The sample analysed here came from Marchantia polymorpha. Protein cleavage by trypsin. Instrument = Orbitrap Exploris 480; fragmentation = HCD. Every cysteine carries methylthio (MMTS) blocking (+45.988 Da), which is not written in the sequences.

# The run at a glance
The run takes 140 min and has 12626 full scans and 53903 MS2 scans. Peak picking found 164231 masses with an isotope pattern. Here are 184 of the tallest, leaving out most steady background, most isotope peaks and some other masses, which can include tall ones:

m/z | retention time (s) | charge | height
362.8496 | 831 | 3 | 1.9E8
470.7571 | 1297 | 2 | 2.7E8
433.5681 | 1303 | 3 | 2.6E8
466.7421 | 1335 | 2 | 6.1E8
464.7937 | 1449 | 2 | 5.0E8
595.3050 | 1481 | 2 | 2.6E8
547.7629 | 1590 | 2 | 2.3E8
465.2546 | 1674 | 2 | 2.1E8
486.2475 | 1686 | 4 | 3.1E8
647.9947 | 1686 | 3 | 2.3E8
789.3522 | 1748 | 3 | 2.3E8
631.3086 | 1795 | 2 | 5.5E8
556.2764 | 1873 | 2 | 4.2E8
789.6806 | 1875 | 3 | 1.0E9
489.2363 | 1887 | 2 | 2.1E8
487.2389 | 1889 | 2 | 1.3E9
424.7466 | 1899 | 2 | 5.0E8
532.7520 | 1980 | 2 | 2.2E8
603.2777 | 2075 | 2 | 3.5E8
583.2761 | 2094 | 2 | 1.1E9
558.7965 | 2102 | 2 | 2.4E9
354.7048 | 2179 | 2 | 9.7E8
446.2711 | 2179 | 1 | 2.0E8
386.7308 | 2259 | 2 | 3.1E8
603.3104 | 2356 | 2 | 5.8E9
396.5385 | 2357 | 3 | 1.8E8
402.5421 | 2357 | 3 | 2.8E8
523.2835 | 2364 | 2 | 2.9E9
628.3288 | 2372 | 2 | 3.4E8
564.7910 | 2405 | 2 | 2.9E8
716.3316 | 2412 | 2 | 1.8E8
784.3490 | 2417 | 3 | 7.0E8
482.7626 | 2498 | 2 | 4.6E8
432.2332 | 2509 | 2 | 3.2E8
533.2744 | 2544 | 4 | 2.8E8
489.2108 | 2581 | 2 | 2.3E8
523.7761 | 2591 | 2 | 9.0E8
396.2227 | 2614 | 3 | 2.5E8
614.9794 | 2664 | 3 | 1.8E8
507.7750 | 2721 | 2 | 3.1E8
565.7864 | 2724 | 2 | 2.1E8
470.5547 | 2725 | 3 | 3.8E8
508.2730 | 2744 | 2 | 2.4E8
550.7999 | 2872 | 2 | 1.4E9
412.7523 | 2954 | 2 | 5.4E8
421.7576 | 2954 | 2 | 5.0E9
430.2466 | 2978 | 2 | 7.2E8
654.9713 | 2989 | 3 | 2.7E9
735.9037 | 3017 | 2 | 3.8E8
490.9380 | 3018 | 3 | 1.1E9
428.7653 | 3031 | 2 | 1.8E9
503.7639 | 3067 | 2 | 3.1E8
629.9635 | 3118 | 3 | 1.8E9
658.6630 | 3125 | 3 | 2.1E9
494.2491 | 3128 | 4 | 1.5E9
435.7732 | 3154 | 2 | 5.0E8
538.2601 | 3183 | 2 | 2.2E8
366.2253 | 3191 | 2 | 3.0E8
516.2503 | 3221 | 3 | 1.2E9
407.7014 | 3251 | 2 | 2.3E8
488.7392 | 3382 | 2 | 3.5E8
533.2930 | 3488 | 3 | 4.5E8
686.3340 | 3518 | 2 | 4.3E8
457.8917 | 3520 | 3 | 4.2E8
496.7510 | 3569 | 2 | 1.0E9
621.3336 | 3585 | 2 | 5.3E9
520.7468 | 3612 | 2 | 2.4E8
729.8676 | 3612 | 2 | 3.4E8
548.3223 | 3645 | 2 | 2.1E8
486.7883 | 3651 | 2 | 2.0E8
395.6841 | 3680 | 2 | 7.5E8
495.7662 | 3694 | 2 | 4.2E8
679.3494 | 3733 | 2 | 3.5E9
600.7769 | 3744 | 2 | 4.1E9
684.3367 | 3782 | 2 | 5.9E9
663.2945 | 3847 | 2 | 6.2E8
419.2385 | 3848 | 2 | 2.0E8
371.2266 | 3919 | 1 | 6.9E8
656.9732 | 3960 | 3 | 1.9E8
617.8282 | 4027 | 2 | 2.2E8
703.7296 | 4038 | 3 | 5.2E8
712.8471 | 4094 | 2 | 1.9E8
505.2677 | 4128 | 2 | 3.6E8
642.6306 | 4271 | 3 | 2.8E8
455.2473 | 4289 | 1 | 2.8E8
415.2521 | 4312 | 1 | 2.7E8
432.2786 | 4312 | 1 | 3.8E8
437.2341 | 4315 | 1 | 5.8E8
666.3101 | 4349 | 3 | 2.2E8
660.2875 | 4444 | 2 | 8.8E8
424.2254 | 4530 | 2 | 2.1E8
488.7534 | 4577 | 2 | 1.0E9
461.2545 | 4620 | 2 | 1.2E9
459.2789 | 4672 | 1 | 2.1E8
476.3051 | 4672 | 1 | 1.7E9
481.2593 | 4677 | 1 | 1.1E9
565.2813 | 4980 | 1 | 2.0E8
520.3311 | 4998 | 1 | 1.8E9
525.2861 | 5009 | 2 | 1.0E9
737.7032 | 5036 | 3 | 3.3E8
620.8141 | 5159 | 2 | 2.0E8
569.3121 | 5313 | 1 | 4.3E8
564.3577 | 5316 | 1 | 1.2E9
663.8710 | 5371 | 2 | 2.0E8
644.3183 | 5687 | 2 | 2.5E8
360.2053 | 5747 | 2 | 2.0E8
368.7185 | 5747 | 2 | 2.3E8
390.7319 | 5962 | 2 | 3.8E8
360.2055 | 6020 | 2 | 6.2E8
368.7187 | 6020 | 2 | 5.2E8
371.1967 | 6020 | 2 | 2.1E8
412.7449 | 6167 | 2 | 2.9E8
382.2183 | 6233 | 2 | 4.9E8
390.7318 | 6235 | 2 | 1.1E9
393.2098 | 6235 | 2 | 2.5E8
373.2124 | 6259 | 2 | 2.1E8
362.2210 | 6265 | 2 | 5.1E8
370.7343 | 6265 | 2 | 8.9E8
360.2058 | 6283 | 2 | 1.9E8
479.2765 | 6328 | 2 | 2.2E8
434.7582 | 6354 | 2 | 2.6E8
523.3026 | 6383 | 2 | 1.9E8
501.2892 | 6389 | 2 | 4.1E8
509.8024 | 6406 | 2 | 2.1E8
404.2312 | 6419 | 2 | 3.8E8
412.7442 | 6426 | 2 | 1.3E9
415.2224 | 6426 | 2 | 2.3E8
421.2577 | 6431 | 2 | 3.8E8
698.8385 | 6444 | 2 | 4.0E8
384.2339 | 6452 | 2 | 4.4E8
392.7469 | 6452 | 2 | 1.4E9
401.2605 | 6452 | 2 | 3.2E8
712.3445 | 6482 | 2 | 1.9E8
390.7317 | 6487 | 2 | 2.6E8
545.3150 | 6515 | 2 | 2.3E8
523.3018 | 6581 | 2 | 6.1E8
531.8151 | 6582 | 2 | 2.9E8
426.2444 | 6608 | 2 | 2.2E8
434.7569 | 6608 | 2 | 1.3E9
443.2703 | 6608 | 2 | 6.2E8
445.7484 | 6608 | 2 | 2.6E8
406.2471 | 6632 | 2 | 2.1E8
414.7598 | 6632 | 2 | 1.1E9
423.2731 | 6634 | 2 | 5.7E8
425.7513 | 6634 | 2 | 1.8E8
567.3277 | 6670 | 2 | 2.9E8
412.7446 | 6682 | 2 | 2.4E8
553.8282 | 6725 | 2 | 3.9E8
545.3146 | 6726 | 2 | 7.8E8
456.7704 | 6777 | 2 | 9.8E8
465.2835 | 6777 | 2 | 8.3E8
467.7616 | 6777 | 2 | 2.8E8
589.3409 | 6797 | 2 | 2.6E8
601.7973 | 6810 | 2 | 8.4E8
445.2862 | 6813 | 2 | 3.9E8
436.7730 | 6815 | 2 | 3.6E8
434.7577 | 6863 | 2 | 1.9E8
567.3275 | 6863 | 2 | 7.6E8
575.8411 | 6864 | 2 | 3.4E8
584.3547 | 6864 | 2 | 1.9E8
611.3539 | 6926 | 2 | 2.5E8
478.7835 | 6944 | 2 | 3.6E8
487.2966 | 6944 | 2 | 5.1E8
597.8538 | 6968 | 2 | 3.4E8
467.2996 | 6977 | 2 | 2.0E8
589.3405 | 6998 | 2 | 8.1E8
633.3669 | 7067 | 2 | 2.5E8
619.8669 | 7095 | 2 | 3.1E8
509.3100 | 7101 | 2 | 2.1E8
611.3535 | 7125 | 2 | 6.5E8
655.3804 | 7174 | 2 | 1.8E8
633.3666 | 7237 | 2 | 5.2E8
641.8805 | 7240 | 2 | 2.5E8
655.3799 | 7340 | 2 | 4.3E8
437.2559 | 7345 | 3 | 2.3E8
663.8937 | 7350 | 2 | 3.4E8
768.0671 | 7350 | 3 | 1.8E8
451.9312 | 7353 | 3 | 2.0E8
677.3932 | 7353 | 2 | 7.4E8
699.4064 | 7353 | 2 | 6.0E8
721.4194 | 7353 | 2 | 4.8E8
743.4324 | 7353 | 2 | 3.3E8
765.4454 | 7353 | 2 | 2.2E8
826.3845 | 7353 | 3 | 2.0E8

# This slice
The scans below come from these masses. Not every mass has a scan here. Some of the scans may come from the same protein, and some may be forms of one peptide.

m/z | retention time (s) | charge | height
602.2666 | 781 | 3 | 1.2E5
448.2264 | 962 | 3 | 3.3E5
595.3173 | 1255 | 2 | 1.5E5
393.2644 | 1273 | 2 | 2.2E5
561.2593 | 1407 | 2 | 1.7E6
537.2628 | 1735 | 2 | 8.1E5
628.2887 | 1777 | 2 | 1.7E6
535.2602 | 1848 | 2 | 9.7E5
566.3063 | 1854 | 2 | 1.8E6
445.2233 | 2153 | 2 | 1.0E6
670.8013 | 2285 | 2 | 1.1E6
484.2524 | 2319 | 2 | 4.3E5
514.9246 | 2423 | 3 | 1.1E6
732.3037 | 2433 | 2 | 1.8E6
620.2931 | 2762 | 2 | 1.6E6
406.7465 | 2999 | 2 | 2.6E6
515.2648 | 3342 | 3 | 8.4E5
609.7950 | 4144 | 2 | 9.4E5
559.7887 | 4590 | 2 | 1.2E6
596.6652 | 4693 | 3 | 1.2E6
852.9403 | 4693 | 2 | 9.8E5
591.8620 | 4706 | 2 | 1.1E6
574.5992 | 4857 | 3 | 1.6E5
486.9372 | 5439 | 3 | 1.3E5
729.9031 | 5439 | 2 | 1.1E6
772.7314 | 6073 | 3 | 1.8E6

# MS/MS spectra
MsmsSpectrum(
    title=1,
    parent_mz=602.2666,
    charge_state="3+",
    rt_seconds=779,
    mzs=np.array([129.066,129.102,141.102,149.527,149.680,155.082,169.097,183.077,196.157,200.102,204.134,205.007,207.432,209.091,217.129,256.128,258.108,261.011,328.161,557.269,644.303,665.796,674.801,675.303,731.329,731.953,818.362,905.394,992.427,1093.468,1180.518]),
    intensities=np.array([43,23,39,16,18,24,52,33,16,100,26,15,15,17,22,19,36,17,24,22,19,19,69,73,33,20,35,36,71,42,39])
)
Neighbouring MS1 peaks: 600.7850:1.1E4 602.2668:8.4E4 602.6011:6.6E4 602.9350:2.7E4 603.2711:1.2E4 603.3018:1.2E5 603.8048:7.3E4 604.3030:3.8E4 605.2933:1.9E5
What it could be:
#1 GAAQEPASTSSSSSHSEGK	0.99
From: Uncharacterized protein (Mp_1g17980, A0AAF6ARE0)
Assigned peaks:
ion	m/z
b2	129.07
y1-H2O	129.10
internal PA-CO	141.10
internal PA	169.10
b3	200.10
y2	204.13
internal PAS	256.13
internal QE	258.11
b4	328.16
y5	557.27
y6	644.30
y14-H2O^2	665.80
y14^2	674.80
y14^2 iso1	675.30
y7	731.33
y8	818.36
y9	905.39
y10	992.43
y11	1093.47

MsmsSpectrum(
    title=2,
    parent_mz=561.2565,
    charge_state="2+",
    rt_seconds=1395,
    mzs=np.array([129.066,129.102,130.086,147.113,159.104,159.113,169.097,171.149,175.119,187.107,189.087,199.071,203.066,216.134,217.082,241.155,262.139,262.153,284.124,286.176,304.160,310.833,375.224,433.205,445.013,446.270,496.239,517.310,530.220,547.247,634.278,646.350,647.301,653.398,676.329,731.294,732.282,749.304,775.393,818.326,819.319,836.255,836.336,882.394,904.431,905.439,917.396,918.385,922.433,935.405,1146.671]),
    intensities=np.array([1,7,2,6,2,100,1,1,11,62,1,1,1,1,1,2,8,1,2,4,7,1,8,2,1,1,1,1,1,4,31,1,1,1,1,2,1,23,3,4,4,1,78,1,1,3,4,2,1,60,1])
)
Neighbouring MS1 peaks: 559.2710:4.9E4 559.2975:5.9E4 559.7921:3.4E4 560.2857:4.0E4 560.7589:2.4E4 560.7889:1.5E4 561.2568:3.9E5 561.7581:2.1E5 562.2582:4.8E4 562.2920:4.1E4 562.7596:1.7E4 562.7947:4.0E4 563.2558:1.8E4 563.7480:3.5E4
What it could be:
#1 SVVSDSNEER	0.99
From: Uncharacterized protein (AXG93_3556s1030, A0A176WJB8)
Assigned peaks:
ion	m/z
a2	159.11
b2-H2O	169.10
y1	175.12
b2	187.11
internal SD	203.07
b3	286.18
y2	304.16
y3	433.21
y4-NH3	530.22
y4	547.25
y5	634.28
y6-H2O	731.29
y6-NH3	732.28
y6	749.30
y7-H2O	818.33
y7	836.34
y8-H2O	917.40
y8-NH3	918.39
y8	935.41

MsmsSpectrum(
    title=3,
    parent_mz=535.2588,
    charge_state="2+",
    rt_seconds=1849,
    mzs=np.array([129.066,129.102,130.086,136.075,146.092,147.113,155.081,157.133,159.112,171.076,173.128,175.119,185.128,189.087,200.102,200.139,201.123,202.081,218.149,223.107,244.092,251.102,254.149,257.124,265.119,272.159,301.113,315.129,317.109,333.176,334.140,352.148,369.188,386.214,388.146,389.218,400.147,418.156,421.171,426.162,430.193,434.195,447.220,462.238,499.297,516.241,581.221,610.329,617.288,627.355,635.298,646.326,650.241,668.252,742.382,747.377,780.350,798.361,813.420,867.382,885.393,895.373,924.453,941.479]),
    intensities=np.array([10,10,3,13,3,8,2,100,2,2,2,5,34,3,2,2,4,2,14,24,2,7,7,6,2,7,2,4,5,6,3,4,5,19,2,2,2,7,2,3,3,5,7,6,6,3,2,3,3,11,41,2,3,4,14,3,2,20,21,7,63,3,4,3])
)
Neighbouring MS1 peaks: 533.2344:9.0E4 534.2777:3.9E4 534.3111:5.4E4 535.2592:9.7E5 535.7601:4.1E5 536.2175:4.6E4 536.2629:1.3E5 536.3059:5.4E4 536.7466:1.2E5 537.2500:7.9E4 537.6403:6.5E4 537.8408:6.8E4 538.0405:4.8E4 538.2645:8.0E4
What it could be:
#1 ALSYTSNDAK	0.99
From: ATP-dependent RNA helicase (Mp_7g07740, A0AAF6BX69)
Assigned peaks:
ion	m/z
y1-H2O	129.10
y1-NH3	130.09
imm(Y)	136.08
y1	147.11
a2	157.13
internal TS-H2O	171.08
b2	185.13
internal TS	189.09
y2-H2O	200.14
y2-NH3	201.12
internal SN	202.08
y2	218.15
internal SY-CO	223.11
internal SY	251.10
b3-H2O	254.15
internal YT	265.12
b3	272.16
internal NDA	301.11
internal SND	317.11
y3	333.18
internal SYT-H2O	334.14
internal SYT	352.15
internal SNDA	388.15
internal TSND	418.16
y4-NH3	430.19
y8-H2O^2	434.20
y4	447.22
y5-H2O	516.24
y6-H2O	617.29
y6	635.30
y7-H2O	780.35
y7	798.36
y8-H2O	867.38
y8	885.39

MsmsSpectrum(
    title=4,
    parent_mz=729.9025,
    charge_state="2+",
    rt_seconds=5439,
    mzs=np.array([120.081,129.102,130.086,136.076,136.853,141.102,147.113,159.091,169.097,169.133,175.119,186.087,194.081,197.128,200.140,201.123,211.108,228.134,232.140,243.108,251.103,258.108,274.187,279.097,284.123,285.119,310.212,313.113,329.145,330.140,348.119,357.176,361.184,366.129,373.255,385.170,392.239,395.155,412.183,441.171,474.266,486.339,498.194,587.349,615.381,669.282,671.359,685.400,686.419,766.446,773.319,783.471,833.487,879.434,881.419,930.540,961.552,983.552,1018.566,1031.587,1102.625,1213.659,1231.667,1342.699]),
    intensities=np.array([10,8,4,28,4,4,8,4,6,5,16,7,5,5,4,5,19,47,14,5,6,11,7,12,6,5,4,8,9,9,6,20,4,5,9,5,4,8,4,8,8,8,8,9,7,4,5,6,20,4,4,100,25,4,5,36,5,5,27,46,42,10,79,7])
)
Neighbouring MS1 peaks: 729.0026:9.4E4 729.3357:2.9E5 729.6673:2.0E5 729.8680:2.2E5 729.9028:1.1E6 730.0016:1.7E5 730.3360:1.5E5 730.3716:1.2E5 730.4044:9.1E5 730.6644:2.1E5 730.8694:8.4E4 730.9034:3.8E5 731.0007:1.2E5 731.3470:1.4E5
What it could be:
#1 VQEATFPVILEGR	0.99
From: ATP-dependent RNA helicase (Mp_7g07740, A0AAF6BX69)
Assigned peaks:
ion	m/z
imm(F)	120.08
internal PV-CO	169.13
y1	175.12
internal PV	197.13
a2	200.14
b2-NH3	211.11
b2	228.13
y2	232.14
internal QE	258.11
internal PVI	310.21
internal QEA	329.15
b3	357.18
y3	361.18
y7^2	392.24
y4	474.27
y5	587.35
y12-H2O^2	671.36
y6	686.42
y7-NH3	766.45
y7	783.47
y8	930.54
y9	1031.59
y10	1102.63
y11-H2O	1213.66
y11	1231.67
y12-NH3	1342.70

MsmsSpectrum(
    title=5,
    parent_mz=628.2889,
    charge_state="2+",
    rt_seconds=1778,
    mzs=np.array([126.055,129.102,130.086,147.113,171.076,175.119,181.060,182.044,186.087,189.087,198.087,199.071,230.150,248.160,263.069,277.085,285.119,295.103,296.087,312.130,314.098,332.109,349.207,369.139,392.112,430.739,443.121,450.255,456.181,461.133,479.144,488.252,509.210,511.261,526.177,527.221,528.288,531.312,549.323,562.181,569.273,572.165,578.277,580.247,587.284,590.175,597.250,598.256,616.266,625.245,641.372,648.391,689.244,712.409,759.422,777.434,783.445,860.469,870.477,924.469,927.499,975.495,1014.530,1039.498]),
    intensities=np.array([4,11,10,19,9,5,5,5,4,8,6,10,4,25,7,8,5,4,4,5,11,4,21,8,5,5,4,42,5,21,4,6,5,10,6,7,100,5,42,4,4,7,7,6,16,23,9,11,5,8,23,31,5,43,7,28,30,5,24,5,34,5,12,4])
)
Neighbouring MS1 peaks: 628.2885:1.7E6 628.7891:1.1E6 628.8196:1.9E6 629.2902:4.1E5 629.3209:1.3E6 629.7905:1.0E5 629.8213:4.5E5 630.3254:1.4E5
What it could be:
#1 ESDM[Oxidation]EVVTTTK	0.99
From: Enoyl reductase (ER) domain-containing protein (Mp_1g20080, A0AAF6AS50)
Assigned peaks:
ion	m/z
y1-H2O	129.10
y1-NH3	130.09
y1	147.11
a2	189.09
b2-H2O	199.07
y2-H2O	230.15
y2	248.16
b3-H2O	314.10
b3	332.11
y3	349.21
internal DM[Oxidation]E	392.11
y4	450.26
b4-H2O	461.13
b4	479.14
y5-H2O	531.31
y5	549.32
b5-H2O	590.18
y6	648.39
b6-H2O	689.24
y7-H2O	759.42
y7	777.43
y8-CH4SO	860.47
y8	924.47
y9-CH4SO	975.50
y9	1039.50
Probably co-isolated: AGGGSGSAAIPANAR (2+), giving y1 175.12, b3 186.09, y5 528.29, b9 616.27, y6 641.37, y7 712.41, y8 783.45, y9 870.48, y10 927.50, y11 1014.53

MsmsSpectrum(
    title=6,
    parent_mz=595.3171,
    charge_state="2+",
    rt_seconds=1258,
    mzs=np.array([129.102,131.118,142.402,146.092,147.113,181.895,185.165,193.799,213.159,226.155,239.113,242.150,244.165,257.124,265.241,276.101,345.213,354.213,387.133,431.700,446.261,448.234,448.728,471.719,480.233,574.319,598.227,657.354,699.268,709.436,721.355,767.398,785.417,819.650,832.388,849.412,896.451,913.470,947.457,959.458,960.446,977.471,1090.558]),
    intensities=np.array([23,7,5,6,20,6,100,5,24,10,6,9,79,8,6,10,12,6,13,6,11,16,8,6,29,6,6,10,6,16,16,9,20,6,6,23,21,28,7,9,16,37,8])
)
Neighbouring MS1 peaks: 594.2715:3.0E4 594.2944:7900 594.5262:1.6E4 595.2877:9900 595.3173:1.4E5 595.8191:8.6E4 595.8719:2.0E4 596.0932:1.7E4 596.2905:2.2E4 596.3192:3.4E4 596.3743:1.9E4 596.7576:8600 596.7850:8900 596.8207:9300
What it could be:
#1 VIQQM[Oxidation]QTTPK	0.99
From: Uncharacterized protein (AXG93_3556s1030, A0A176WJB8)
Assigned peaks:
ion	m/z
y1-H2O	129.10
y1	147.11
a2	185.17
b2	213.16
y2-H2O	226.16
internal IQ	242.15
y2	244.17
internal QQ	257.12
internal QM[Oxidation]	276.10
y3	345.21
y4	446.26
y8-H2O^2	480.23
y5	574.32
y6-CH4SO	657.35
y6	721.36
y7-CH4SO	785.42
y7-NH3	832.39
y7	849.41
y8-CH4SO	913.47
y8-H2O	959.46
y8-NH3	960.45
y8	977.47
y9	1090.56

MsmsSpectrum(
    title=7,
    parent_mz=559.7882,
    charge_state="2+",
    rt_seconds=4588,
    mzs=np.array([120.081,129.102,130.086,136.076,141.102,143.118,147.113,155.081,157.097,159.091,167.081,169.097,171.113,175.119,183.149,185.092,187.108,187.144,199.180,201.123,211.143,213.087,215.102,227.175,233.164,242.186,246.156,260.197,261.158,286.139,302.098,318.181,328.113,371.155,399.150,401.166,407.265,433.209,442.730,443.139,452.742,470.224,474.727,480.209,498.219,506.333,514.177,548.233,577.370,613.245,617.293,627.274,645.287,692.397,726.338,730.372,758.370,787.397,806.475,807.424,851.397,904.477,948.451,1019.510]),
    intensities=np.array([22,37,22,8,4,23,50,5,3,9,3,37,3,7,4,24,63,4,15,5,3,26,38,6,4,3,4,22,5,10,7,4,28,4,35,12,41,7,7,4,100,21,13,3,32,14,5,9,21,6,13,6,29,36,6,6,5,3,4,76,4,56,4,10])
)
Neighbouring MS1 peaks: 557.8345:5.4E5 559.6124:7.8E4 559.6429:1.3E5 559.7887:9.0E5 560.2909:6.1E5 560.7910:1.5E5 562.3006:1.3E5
What it could be:
#1 VDPDDAVFLK	0.99
From: PB1 domain-containing protein (AXG93_2528s2100, A0A176WRB9)
Assigned peaks:
ion	m/z
imm(F)	120.08
y1-H2O	129.10
y1-NH3	130.09
internal AV-CO	143.12
y1	147.11
internal AV	171.11
internal DP-CO	185.09
a2	187.11
internal DP	213.09
b2	215.10
internal FL-CO	233.16
y2-H2O	242.19
y2	260.20
internal FL	261.16
internal DAV	286.14
internal DDA	302.10
internal AVF	318.18
internal DPD	328.11
internal PDDA	399.15
internal DDAV	401.17
y3	407.27
internal DAVF	433.21
internal DPDD	443.14
y8^2	452.74
internal PDDAV	498.22
y4	506.33
y5	577.37
b6	613.25
internal PDDAVF	645.29
y6	692.40
y7	807.42
y8	904.48
y9	1019.51

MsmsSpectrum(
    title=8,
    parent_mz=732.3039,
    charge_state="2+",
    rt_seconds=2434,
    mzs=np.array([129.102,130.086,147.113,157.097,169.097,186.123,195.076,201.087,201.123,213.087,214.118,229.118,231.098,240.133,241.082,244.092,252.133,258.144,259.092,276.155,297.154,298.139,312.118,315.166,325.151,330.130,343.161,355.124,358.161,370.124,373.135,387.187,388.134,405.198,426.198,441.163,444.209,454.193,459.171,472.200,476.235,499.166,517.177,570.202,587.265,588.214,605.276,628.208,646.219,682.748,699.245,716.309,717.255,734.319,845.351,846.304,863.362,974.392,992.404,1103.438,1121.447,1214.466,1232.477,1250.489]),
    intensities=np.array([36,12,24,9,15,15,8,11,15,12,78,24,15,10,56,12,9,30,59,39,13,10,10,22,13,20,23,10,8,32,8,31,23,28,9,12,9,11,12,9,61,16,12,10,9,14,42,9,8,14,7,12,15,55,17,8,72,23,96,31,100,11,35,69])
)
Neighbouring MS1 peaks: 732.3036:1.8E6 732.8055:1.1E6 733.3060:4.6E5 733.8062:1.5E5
What it could be:
#1 GGVEEEEEEAEEK	0.99
From: Uncharacterized protein (AXG93_763s1020, A0A176WPN1)
Assigned peaks:
ion	m/z
y1-H2O	129.10
y1-NH3	130.09
y1	147.11
internal GV	157.10
a3	186.12
internal EA	201.09
internal VE-CO	201.12
b3	214.12
internal VE	229.12
internal EE-CO	231.10
internal EE-H2O	241.08
y2-H2O	258.14
internal EE	259.09
y2	276.16
internal EEA-H2O	312.12
a4	315.17
b4-H2O	325.15
internal EEA	330.13
b4	343.16
internal VEE	358.16
internal EEE-H2O	370.12
y3-H2O	387.19
internal EEE	388.13
y3	405.20
a5	444.21
b5-H2O	454.19
internal EEEA	459.17
b5	472.20
y4	476.24
internal EEEE	517.18
y5-H2O	587.27
y5	605.28
y6-H2O	716.31
y6	734.32
y7-H2O	845.35
y7	863.36
y8-H2O	974.39
y8	992.40
y9-H2O	1103.44
y9	1121.45
y10-H2O	1232.48
y10	1250.49

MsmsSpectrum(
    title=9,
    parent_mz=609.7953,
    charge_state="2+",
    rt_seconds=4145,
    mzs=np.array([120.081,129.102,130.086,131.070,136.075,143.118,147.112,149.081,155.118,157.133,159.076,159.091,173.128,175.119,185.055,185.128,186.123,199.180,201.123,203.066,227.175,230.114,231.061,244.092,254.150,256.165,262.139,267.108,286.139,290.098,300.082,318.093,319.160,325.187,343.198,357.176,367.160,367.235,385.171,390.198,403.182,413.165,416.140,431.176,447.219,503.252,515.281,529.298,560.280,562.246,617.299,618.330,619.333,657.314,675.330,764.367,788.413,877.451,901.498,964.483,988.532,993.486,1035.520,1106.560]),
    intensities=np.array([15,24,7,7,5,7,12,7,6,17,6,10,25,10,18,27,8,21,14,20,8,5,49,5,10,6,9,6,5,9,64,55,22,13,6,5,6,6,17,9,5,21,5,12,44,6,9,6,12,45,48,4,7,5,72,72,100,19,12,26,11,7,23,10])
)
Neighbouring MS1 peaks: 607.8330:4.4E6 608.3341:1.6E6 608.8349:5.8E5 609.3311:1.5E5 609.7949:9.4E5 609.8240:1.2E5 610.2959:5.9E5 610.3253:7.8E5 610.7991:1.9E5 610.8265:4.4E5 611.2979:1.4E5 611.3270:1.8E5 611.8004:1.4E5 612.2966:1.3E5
What it could be:
#1 DDSIILDGAGDK	0.99
From: Uncharacterized protein (AXG93_2619s1100, A0A176VMT4)
Assigned peaks:
ion	m/z
y1-H2O	129.10
y1-NH3	130.09
y1	147.11
internal SI-CO	173.13
internal II-CO	199.18
internal SI	201.12
a2	203.07
internal II	227.18
b2	231.06
internal DGA	244.09
y2	262.14
internal LDG	286.14
a3	290.10
b3-H2O	300.08
b3	318.09
y3	319.16
internal LDGA	357.18
y4	390.20
a4	403.18
b4-H2O	413.17
b4	431.18
y5	447.22
y6	562.25
y7-H2O	657.31
y7	675.33
y8	788.41
y9	901.50
y10	988.53
Probably co-isolated: LAASLFGGPSGSR (2+), giving y1 175.12, b2 185.13, b3 256.17, b4 343.20, y6 560.28, y7 617.30, y8 764.37, y9 877.45, y10 964.48, y11 1035.52, y12 1106.56

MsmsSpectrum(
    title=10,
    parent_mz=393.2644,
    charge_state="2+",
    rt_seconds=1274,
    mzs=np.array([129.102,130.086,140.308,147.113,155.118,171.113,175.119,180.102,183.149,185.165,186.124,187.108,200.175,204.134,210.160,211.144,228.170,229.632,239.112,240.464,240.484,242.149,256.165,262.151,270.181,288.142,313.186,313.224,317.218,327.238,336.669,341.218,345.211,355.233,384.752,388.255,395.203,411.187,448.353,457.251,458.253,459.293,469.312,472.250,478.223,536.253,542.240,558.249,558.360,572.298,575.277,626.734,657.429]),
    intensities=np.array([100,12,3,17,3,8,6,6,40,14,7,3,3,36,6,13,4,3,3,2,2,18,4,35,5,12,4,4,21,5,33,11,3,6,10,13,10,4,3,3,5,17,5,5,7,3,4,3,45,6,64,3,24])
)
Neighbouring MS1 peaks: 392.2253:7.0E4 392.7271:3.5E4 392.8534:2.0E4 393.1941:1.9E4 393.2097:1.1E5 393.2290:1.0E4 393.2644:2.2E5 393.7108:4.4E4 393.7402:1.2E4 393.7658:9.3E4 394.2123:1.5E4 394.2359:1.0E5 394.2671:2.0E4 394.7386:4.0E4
What it could be:
#1 KVVAALGK	0.99
From: Uncharacterized protein (AXG93_763s1020, A0A176WPN1)
Assigned peaks:
ion	m/z
y1-H2O	129.10
y1-NH3	130.09
y1	147.11
y2-H2O	186.12
y2-NH3	187.11
a2	200.18
y2	204.13
b2-H2O	210.16
b2-NH3	211.14
b2	228.17
internal VAA	242.15
internal AAL	256.17
internal VVA	270.18
internal AALG	313.19
y3	317.22
b3	327.24
internal VVAA	341.22
internal VAAL	355.23
parent-NH3^2	384.75
y4	388.26
y5	459.29
b5	469.31
y6	558.36
y7	657.43

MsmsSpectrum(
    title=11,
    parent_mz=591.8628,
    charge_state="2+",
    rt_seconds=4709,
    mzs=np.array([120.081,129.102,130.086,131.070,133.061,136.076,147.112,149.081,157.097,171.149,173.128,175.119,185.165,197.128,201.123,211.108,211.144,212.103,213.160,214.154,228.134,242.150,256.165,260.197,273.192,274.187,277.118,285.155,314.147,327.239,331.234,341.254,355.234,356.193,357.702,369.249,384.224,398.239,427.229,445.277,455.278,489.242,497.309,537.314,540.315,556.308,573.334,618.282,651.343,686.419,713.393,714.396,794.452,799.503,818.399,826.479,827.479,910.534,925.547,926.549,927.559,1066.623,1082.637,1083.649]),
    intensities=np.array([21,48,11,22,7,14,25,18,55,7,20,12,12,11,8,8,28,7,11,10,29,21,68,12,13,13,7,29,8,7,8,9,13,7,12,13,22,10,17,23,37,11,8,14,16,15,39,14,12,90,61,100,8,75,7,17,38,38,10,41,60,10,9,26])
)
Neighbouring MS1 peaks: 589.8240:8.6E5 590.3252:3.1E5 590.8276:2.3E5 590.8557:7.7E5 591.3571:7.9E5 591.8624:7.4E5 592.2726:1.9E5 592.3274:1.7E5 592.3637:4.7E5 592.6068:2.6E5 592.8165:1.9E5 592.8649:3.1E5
What it could be:
#1 VGVQIIQNALK	0.99
From: Uncharacterized protein (AXG93_2619s1100, A0A176VMT4)
Assigned peaks:
ion	m/z
a2	129.10
y1-NH3	130.09
y1	147.11
b2	157.10
internal QI-CO	214.15
internal VQ	228.13
internal QI	242.15
b3	256.17
y2	260.20
internal GVQ	285.16
internal QNA	314.15
y3	331.23
internal IQN	356.19
b4	384.22
internal GVQI	398.24
internal IQNA	427.23
y4	445.28
b5	497.31
y5-NH3	556.31
y5	573.33
y6	686.42
y7	799.50
y8-NH3	910.53
y8	927.56
y10-NH3	1066.62
y10	1083.65
Probably co-isolated: VGVVLPNVEVR (2+), giving y1 175.12, y2 274.19, b4 355.23, y6 713.39, y7 826.48, y8 925.55

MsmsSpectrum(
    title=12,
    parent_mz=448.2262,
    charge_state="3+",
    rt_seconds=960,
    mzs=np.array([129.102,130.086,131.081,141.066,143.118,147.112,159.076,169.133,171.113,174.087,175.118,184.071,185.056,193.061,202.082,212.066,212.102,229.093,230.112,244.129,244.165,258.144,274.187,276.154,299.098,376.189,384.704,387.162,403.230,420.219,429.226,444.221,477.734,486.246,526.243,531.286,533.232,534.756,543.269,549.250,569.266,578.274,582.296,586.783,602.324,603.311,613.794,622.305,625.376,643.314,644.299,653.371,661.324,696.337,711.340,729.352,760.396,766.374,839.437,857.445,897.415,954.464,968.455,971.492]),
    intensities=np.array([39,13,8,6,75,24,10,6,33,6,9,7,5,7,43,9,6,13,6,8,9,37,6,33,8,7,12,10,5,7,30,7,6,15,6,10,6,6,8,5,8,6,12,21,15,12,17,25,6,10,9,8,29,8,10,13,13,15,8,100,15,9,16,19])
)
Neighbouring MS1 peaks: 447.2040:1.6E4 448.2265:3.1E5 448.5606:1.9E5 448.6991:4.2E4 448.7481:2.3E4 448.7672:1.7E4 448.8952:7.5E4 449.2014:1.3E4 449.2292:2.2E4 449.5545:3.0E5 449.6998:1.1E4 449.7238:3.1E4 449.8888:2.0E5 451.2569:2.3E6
What it could be:
#1 VASNNPVNRDEK	0.99
From: PB1 domain-containing protein (AXG93_2528s2100, A0A176WRB9)
Assigned peaks:
ion	m/z
y1-H2O	129.10
y1-NH3	130.09
internal AS-CO	131.08
internal AS-H2O	141.07
a2	143.12
y1	147.11
internal AS	159.08
b2	171.11
internal SN-CO	174.09
internal SN-H2O	184.07
internal SN	202.08
internal NP	212.10
internal NN	229.09
b3	258.14
y2	276.15
internal ASNN	387.16
y7-H2O^2	420.22
y7^2	429.23
y8-NH3^2	477.73
y8^2	486.25
y9-NH3^2	534.76
y9^2	543.27
y10-NH3^2	578.27
internal PVNRD	582.30
y10^2	586.78
y11-NH3^2	613.79
y11^2	622.31
y5-H2O	643.31
y5-NH3	644.30
y5	661.32
internal PVNRDE	711.34
y6	760.40
y7-H2O	839.44
y7	857.45
y8-NH3	954.46
y8	971.49

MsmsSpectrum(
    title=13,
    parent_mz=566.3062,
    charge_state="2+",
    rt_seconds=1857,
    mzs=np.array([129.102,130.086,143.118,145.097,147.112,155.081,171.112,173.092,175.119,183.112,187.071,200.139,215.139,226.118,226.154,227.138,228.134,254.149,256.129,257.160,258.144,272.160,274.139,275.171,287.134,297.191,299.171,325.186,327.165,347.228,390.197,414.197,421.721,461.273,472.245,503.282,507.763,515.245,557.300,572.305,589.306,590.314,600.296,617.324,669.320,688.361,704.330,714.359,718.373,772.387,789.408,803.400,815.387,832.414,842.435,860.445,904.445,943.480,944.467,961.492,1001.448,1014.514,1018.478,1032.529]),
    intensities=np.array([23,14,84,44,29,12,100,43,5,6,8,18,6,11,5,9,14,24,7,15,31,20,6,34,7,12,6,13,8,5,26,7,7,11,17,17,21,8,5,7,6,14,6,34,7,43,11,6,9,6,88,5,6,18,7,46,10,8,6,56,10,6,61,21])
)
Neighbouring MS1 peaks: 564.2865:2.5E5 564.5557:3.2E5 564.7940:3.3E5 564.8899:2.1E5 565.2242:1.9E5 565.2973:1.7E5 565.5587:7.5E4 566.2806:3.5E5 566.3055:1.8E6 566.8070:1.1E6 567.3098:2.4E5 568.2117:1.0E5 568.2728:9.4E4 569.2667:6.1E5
What it could be:
#1 VATATANLDQK	0.90
From: Uncharacterized protein (AXG93_2619s1100, A0A176VMT4)
Assigned peaks:
ion	m/z
y1-H2O	129.10
y1-NH3	130.09
a2	143.12
internal AT-CO	145.10
y1	147.11
internal AT-H2O	155.08
b2	171.11
internal AT	173.09
internal NL-CO	200.14
internal NL	228.13
b3-H2O	254.15
internal TAT-H2O	256.13
y2-H2O	257.16
y2-NH3	258.14
b3	272.16
internal TAT	274.14
y2	275.17
internal TAN	287.13
internal ANL	299.17
b4-H2O	325.19
y3	390.20
internal ANLD	414.20
y8-H2O^2	421.72
y9-H2O^2	472.25
y4	503.28
y10-H2O^2	507.76
parent-H2O^2	557.30
y5-NH3	600.30
y5	617.32
y6	688.36
y7-NH3	772.39
y7	789.41
y8-H2O	842.44
y8	860.45
y9-H2O	943.48
y9-NH3	944.47
y9	961.49
y10-H2O	1014.51
y10	1032.53

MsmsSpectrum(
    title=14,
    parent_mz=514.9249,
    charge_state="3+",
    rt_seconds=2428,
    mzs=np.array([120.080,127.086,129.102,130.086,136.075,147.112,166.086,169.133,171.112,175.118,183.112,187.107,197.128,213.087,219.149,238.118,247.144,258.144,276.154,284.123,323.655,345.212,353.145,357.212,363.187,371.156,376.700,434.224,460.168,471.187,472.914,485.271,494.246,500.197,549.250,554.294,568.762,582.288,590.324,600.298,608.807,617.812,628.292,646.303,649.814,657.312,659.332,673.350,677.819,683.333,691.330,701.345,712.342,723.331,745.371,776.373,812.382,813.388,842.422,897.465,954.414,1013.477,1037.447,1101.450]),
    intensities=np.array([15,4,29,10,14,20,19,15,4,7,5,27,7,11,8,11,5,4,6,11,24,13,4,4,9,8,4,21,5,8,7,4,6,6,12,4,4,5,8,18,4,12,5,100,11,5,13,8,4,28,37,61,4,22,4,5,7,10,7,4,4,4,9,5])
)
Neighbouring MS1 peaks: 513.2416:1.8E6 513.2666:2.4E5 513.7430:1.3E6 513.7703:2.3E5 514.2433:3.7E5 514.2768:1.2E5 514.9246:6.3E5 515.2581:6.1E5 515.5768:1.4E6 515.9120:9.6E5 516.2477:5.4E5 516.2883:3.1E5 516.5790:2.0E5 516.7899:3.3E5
What it could be:
#1 KLDAGDTPVPDASEK	0.99
From: PB1 domain-containing protein (AXG93_2528s2100, A0A176WRB9)
Assigned peaks:
ion	m/z
y1-H2O	129.10
y1-NH3	130.09
y1	147.11
internal PV-CO	169.13
internal PV	197.13
internal PD	213.09
y2-H2O	258.14
y2	276.15
internal PDA	284.12
y6^2	323.66
b3	357.21
y3	363.19
internal GDTP	371.16
y4	434.22
b5	485.27
internal PDASE	500.20
y5	549.25
b6-H2O	582.29
b6	600.30
y6-H2O	628.29
y6	646.30
a7	673.35
b7-H2O	683.33
b7	701.35
y7	745.37
y8	842.42
b9	897.47

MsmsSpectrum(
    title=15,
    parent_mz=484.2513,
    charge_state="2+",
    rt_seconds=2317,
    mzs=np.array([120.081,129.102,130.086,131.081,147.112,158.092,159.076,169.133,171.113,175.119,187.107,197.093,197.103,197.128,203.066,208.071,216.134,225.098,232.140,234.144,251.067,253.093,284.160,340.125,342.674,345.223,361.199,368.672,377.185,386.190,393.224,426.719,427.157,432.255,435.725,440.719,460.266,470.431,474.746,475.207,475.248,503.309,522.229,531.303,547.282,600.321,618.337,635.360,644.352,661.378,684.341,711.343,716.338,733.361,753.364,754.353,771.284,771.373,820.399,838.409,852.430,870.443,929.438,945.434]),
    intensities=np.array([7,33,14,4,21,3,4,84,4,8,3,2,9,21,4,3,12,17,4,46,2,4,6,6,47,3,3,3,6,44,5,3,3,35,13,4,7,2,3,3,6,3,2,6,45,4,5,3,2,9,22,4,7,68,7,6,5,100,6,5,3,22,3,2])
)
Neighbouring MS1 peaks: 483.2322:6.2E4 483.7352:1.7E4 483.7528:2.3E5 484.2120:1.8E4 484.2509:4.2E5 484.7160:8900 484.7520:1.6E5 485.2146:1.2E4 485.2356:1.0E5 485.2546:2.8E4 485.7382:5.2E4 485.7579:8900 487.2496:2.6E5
What it could be:
#1 PVSHDSLGR	0.99
From: Uncharacterized protein (AXG93_3556s1030, A0A176WJB8)
Assigned peaks:
ion	m/z
y1-NH3	158.09
a2	169.13
internal LG	171.11
y1	175.12
internal VS	187.11
internal SH-CO	197.10
b2	197.13
internal DS	203.07
internal SH	225.10
y2	232.14
internal HD	253.09
b3	284.16
internal SHD	340.13
y6^2	342.67
y3	345.22
y7-H2O^2	377.19
y7^2	386.19
y8-H2O^2	426.72
internal SHDS	427.16
y4	432.26
y8^2	435.73
parent-H2O^2	475.25
y5	547.28
y6	684.34
y7-H2O	753.36
y7-NH3	754.35
y7	771.37
y8-H2O	852.43
y8	870.44

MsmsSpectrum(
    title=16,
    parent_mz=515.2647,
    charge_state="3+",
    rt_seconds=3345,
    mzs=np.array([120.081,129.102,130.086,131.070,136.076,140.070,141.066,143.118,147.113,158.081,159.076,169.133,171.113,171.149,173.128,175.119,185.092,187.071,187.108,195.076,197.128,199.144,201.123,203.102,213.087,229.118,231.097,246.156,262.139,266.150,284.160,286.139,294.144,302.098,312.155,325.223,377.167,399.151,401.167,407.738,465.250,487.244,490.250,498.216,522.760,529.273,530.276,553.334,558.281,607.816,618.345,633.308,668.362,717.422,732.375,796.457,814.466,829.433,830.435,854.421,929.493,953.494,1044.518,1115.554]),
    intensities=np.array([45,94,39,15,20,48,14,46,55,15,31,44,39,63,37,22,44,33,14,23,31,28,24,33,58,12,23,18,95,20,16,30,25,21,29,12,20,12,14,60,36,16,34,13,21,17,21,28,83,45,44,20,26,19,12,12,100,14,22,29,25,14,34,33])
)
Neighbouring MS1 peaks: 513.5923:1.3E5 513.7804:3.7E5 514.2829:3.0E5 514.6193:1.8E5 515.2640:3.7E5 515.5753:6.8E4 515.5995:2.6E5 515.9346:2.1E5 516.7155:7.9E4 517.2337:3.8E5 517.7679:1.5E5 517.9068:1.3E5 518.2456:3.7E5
What it could be:
#1 ETVVADDPVKLDDK	0.99
From: Uncharacterized protein (AXG93_3556s1030, A0A176WJB8)
Assigned peaks:
ion	m/z
y1-H2O	129.10
y1-NH3	130.09
internal VA-CO	143.12
y1	147.11
internal AD-CO	159.08
internal PV-CO	169.13
internal VA	171.11
internal VV-CO	171.15
internal TV-CO	173.13
internal AD	187.07
internal PV	197.13
internal VV	199.14
internal TV	201.12
a2	203.10
b2-H2O	213.09
internal LD	229.12
b2	231.10
y2	262.14
internal VAD	286.14
internal ADD	302.10
b3-H2O	312.16
internal PVK	325.22
y3	377.17
internal ADDP	399.15
internal VADD	401.17
y7^2	407.74
y8^2	465.25
y4	490.25
y9^2	522.76
internal PVKLD	553.33
y10^2	558.28
y11^2	607.82
y5	618.35
internal PVKLDD	668.36
y7-H2O	796.46
y7	814.47
y8	929.49
y9	1044.52
y10	1115.55

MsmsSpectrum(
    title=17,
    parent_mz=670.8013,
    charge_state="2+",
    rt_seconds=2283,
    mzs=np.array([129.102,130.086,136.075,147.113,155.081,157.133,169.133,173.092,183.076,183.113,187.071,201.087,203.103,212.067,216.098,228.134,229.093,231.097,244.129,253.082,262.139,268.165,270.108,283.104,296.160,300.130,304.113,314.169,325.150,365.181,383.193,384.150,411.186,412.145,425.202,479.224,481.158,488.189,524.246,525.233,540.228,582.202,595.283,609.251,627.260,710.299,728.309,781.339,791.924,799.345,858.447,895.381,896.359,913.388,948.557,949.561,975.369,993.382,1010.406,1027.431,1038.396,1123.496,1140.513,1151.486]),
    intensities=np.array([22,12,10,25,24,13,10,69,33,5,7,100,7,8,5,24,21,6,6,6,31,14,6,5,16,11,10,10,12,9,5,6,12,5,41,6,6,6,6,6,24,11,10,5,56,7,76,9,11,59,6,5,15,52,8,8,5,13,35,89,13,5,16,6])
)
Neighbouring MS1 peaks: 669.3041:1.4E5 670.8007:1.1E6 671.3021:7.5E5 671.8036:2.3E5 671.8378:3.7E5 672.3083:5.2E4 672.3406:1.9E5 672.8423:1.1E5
What it could be:
#1 EAINNATSDYDK	0.99
From: Uncharacterized protein (AXG93_2619s1100, A0A176VMT4)
Assigned peaks:
ion	m/z
y1-H2O	129.10
y1-NH3	130.09
imm(Y)	136.08
y1	147.11
a2	173.09
b2-H2O	183.08
b2	201.09
internal IN	228.13
internal NN	229.09
y2-H2O	244.13
y2	262.14
b3-H2O	296.16
internal NNA	300.13
internal TSD	304.11
b3	314.17
b4-NH3	411.19
y3	425.20
internal SDYD	481.16
b5-H2O	524.25
b5-NH3	525.23
y4	540.23
b6-H2O	595.28
y5-H2O	609.25
y5	627.26
y6-H2O	710.30
y6	728.31
y7-H2O	781.34
y7	799.35
y8-H2O	895.38
y8-NH3	896.36
y8	913.39
y9-NH3	1010.41
y9	1027.43
y10-NH3	1123.50
y10	1140.51

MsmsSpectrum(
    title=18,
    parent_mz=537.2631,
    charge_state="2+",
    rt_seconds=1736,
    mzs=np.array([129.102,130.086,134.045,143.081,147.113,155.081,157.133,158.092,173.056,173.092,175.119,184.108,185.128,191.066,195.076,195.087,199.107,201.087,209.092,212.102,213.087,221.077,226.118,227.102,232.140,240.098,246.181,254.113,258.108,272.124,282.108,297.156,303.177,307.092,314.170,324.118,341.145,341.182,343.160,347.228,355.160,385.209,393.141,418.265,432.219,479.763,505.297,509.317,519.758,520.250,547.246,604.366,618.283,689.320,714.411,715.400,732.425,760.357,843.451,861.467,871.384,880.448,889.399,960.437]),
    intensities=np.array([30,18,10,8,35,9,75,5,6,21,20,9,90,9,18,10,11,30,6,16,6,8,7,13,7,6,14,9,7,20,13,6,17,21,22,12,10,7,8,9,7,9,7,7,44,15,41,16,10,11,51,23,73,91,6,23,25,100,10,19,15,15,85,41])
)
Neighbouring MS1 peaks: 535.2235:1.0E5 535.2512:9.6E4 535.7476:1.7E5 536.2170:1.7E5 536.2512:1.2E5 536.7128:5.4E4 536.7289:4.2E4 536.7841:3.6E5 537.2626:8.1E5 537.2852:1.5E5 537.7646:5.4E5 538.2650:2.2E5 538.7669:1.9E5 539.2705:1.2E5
What it could be:
#1 LAEAAADEAGR	0.99
From: PB1 domain-containing protein (AXG93_2528s2100, A0A176WRB9)
Assigned peaks:
ion	m/z
internal AA	143.08
a2	157.13
y1-NH3	158.09
internal AE-CO	173.09
y1	175.12
b2	185.13
internal AE	201.09
y2	232.14
internal AEA-H2O	254.11
internal AAD	258.11
internal AEA	272.12
y3	303.18
b3	314.17
internal AEAA	343.16
b4	385.21
y4	432.22
y5	547.25
y6	618.28
y7	689.32
y8	760.36
y9-H2O	871.38
y9	889.40
y10	960.44
Probably co-isolated: NPEQVSATVK (2+), giving y1 147.11, b2 212.10, y2 246.18, b3 341.15, y3 347.23, y4 418.27, y5 505.30, y6 604.37, y7 732.43, y8 861.47

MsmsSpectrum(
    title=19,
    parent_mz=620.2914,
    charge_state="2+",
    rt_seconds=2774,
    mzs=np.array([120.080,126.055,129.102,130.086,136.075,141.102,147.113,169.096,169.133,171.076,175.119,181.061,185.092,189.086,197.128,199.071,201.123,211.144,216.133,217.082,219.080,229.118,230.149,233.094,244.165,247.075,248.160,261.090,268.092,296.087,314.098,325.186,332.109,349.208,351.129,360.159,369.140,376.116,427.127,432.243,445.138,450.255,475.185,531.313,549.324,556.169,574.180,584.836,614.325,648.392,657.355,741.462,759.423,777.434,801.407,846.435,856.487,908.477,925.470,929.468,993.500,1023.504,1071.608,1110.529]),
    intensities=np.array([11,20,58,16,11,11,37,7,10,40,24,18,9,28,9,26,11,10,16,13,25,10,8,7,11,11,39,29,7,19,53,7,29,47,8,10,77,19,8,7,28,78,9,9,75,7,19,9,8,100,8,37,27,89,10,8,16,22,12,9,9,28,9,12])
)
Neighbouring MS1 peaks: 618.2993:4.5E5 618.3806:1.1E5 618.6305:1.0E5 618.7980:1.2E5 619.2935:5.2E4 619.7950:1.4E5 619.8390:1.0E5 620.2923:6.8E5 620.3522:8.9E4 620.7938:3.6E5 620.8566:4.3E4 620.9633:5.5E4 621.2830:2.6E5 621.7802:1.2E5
Compared with scan 5, the neutral mass is about 16.00 Da lighter. Recurring here: scan 5's b3, y1, y2, y3, y4, y5, y6 and y7. Shifted by that mass: that scan's y8 to 908.48, y9 to 1023.50.
What it could be:
#1 ESDMEVVTTTK	0.99
From: Enoyl reductase (ER) domain-containing protein (Mp_1g20080, A0AAF6AS50)
Assigned peaks:
ion	m/z
y1-H2O	129.10
y1-NH3	130.09
y1	147.11
a2	189.09
b2-H2O	199.07
internal VT	201.12
b2	217.08
internal DM-CO	219.08
internal EV	229.12
y2-H2O	230.15
internal ME-CO	233.09
internal DM	247.08
y2	248.16
internal ME	261.09
b3-H2O	314.10
b3	332.11
y3	349.21
internal MEV	360.16
internal DME	376.12
y4-H2O	432.24
b4-H2O	445.14
y4	450.26
internal DMEV	475.19
y5-H2O	531.31
y5	549.32
b5-H2O	574.18
y6	648.39
y7-H2O	759.42
y7	777.43
y8	908.48
y9	1023.50
y10	1110.53

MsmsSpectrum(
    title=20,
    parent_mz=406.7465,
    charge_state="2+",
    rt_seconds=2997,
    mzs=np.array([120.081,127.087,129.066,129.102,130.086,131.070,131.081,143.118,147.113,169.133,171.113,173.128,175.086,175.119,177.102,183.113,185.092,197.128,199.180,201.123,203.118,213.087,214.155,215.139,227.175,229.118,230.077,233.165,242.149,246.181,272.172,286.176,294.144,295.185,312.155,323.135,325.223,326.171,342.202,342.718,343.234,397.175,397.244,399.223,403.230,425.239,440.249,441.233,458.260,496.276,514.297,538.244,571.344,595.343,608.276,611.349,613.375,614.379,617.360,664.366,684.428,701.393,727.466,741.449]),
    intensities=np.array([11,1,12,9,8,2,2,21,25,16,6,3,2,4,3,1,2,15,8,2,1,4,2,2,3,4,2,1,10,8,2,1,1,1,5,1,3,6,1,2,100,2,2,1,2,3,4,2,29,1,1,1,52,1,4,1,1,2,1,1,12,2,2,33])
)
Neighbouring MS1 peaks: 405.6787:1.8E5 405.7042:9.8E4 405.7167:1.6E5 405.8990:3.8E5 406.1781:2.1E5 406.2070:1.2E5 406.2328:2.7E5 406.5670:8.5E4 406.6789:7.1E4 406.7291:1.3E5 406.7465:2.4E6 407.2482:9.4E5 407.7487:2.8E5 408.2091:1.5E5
What it could be:
#1 AGIIDPVK	0.99
From: Uncharacterized protein (AXG93_2619s1100, A0A176VMT4)
Assigned peaks:
ion	m/z
b2	129.07
y1-H2O	129.10
y1-NH3	130.09
internal GI-CO	143.12
y1	147.11
internal PV-CO	169.13
internal GI	171.11
internal DP-CO	185.09
internal PV	197.13
internal II-CO	199.18
internal ID-CO	201.12
internal DP	213.09
a3	214.16
internal II	227.18
internal ID	229.12
b3	242.15
y2	246.18
y5^2	286.18
internal DPV	312.16
y3-H2O	325.22
internal IDP	326.17
internal IID	342.20
y6^2	342.72
y3	343.23
internal GIID	399.22
internal IDPV	425.24
y4-H2O	440.25
y4-NH3	441.23
y4	458.26
y5	571.34
y6	684.43
y7	741.45

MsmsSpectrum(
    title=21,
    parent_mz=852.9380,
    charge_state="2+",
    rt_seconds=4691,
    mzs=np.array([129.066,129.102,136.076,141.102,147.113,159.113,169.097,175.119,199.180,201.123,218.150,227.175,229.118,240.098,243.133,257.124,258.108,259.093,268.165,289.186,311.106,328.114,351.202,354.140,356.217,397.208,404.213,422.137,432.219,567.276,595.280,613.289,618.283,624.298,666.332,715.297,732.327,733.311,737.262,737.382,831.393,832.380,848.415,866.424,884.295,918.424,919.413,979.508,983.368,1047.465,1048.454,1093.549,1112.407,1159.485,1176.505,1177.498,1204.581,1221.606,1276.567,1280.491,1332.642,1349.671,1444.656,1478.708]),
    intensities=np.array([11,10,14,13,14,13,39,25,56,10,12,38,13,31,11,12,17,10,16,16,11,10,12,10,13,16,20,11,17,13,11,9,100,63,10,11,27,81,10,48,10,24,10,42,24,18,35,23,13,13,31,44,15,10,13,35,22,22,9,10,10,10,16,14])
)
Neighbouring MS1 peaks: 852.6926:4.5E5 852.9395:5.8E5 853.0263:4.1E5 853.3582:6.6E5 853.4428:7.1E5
What it could be:
#1 LLEQQNLEIGYDAAK	0.99
From: Uncharacterized protein (AXG93_2619s1100, A0A176VMT4)
Assigned peaks:
ion	m/z
y1-H2O	129.10
imm(Y)	136.08
y1	147.11
a2	199.18
y2-NH3	201.12
y2	218.15
b2	227.18
internal DAA	258.11
y3	289.19
b3	356.22
y4	404.21
y5	567.28
y6	624.30
y12-H2O^2	666.33
y7	737.38
y8-H2O	848.42
y8	866.42
y9	979.51
y10	1093.55
y11-NH3	1204.58
y11	1221.61
y12-NH3	1332.64
y12	1349.67
y13	1478.71

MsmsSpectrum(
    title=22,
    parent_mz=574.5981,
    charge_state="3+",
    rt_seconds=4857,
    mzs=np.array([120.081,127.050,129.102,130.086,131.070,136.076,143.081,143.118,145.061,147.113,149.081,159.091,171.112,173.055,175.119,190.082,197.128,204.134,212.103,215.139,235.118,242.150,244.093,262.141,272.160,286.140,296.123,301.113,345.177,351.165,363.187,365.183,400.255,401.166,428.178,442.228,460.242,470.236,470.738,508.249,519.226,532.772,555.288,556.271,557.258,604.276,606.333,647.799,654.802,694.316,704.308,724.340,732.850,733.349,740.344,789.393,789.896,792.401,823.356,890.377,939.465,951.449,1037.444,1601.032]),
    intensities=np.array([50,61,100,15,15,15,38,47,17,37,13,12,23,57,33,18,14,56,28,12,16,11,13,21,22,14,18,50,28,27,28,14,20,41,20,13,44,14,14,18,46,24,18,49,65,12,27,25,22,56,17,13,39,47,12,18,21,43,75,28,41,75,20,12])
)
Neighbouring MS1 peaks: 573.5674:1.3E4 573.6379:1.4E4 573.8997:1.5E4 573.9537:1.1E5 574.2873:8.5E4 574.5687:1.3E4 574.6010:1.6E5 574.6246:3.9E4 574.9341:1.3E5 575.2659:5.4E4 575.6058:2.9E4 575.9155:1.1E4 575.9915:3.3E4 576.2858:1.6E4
What it could be:
#1 GDQLTGIFGEHS[Phospho]PVGK	0.99
From: Uncharacterized protein (AXG93_3556s1030, A0A176WJB8)
Assigned peaks:
ion	m/z
imm(F)	120.08
y1-H2O	129.10
y1-NH3	130.09
a2	145.06
y1	147.11
b2	173.06
y2	204.13
internal LTG	272.16
b3	301.11
y4	400.26
y9-H3PO4^2	470.24
y9-H3PO4^2 iso1	470.74
y9^2	519.23
y11-H3PO4^2	555.29
y11^2	604.28
y6-H3PO4	606.33
y12^2	654.80
y6	704.31
y8-H3PO4	792.40
y8	890.38
y9-H3PO4	939.47
y9	1037.44

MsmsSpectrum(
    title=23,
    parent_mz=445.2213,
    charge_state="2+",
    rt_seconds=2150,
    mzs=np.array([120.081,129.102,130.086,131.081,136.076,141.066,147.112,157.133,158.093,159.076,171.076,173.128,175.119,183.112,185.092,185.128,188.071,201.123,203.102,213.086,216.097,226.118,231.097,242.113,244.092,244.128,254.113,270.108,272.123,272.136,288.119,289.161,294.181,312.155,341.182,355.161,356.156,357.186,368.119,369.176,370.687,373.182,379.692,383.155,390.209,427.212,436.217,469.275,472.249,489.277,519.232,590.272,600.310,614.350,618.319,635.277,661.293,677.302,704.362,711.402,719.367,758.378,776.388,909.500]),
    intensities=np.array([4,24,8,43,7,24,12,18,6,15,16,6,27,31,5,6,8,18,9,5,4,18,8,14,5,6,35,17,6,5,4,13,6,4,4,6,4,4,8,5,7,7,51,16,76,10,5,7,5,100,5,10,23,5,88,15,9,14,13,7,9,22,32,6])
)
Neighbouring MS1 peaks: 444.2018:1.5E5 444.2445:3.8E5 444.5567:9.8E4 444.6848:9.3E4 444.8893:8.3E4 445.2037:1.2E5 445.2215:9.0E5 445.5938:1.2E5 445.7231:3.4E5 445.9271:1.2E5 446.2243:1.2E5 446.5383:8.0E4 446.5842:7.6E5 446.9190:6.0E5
What it could be:
#1 [Acetyl]-AGTEVTNR	0.99
From: Enoyl reductase (ER) domain-containing protein (Mp_1g20080, A0AAF6AS50)
Assigned peaks:
ion	m/z
internal GT-CO	131.08
internal GT-H2O	141.07
y1-NH3	158.09
internal GT	159.08
b2	171.08
internal VT-CO	173.13
y1	175.12
internal VT-H2O	183.11
internal VT	201.12
internal TE-CO	203.10
internal TE-H2O	213.09
internal TN	216.10
internal TE	231.10
a3	244.13
b3-H2O	254.11
internal GTE-H2O	270.11
b3	272.12
y2-NH3	272.14
internal GTE	288.12
y2	289.16
y3-NH3	373.18
y7-H2O^2	379.69
b4-H2O	383.16
y3	390.21
parent-H2O^2	436.22
y4-NH3	472.25
y4	489.28
y5-H2O	600.31
y5	618.32
y6	719.37
y7-H2O	758.38
y7	776.39

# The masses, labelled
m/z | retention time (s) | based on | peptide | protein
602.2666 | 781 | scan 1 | GAAQEPASTSSSSSHSEGK | Uncharacterized protein (A0AAF6ARE0)
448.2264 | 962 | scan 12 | VASNNPVNRDEK | PB1 domain-containing protein (A0A176WRB9)
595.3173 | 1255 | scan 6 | VIQQM[Oxidation]QTTPK | Uncharacterized protein (A0A176WJB8)
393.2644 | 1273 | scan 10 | KVVAALGK | Uncharacterized protein (A0A176WPN1)
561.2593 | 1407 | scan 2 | SVVSDSNEER | Uncharacterized protein (A0A176WJB8)
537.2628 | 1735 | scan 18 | LAEAAADEAGR | PB1 domain-containing protein (A0A176WRB9)
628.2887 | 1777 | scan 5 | ESDM[Oxidation]EVVTTTK | Enoyl reductase (ER) domain-containing protein (A0AAF6AS50)
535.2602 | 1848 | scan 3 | ALSYTSNDAK | ATP-dependent RNA helicase (A0AAF6BX69)
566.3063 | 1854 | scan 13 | VATATANLDQK | Uncharacterized protein (A0A176VMT4)
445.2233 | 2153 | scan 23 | [Acetyl]-AGTEVTNR | Enoyl reductase (ER) domain-containing protein (A0AAF6AS50)
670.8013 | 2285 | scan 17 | EAINNATSDYDK | Uncharacterized protein (A0A176VMT4)
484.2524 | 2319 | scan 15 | PVSHDSLGR | Uncharacterized protein (A0A176WJB8)
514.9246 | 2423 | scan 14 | KLDAGDTPVPDASEK | PB1 domain-containing protein (A0A176WRB9)
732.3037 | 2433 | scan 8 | GGVEEEEEEAEEK | Uncharacterized protein (A0A176WPN1)
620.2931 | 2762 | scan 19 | ESDMEVVTTTK | Enoyl reductase (ER) domain-containing protein (A0AAF6AS50)
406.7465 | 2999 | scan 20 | AGIIDPVK | Uncharacterized protein (A0A176VMT4)
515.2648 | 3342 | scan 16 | ETVVADDPVKLDDK | Uncharacterized protein (A0A176WJB8)
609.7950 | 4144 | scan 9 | DDSIILDGAGDK | Uncharacterized protein (A0A176VMT4)
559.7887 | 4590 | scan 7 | VDPDDAVFLK | PB1 domain-containing protein (A0A176WRB9)
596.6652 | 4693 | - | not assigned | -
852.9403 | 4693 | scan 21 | LLEQQNLEIGYDAAK | Uncharacterized protein (A0A176VMT4)
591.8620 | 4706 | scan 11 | VGVQIIQNALK | Uncharacterized protein (A0A176VMT4)
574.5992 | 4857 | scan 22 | GDQLTGIFGEHS[Phospho]PVGK | Uncharacterized protein (A0A176WJB8)
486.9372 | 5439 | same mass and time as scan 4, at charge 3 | VQEATFPVILEGR | ATP-dependent RNA helicase (A0AAF6BX69)
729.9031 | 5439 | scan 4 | VQEATFPVILEGR | ATP-dependent RNA helicase (A0AAF6BX69)
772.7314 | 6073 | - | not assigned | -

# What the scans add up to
- Scans 2, 6, 15, 16 and 22: 5 peptides of Uncharacterized protein (AXG93_3556s1030, A0A176WJB8). These scans cover residues 450-459, 493-506, 509-517, 552-561 and 765-780 of its 1589 residues.
- Scans 3 and 4: 2 peptides of ATP-dependent RNA helicase (Mp_7g07740, A0AAF6BX69). These scans cover residues 429-441 and 801-810 of its 871 residues.
- Scans 5, 19 and 23: 2 peptides of Enoyl reductase (ER) domain-containing protein (Mp_1g20080, A0AAF6AS50). These scans cover residues 62-69 and 83-93 of its 401 residues.
- Scans 7, 12, 14 and 18: 4 peptides of PB1 domain-containing protein (AXG93_2528s2100, A0A176WRB9). These scans cover residues 87-96, 316-327, 405-415 and 418-432 of its 965 residues.
- Scans 8 and 10: 2 peptides of Uncharacterized protein (AXG93_763s1020, A0A176WPN1). These scans cover residues 73-85 and 928-935 of its 1154 residues.
- Scans 9, 11, 13, 17, 20 and 21: 6 peptides of Uncharacterized protein (AXG93_2619s1100, A0A176VMT4). These scans cover residues 361-372, 384-395, 462-483, 504-518 and 527-534 of its 600 residues.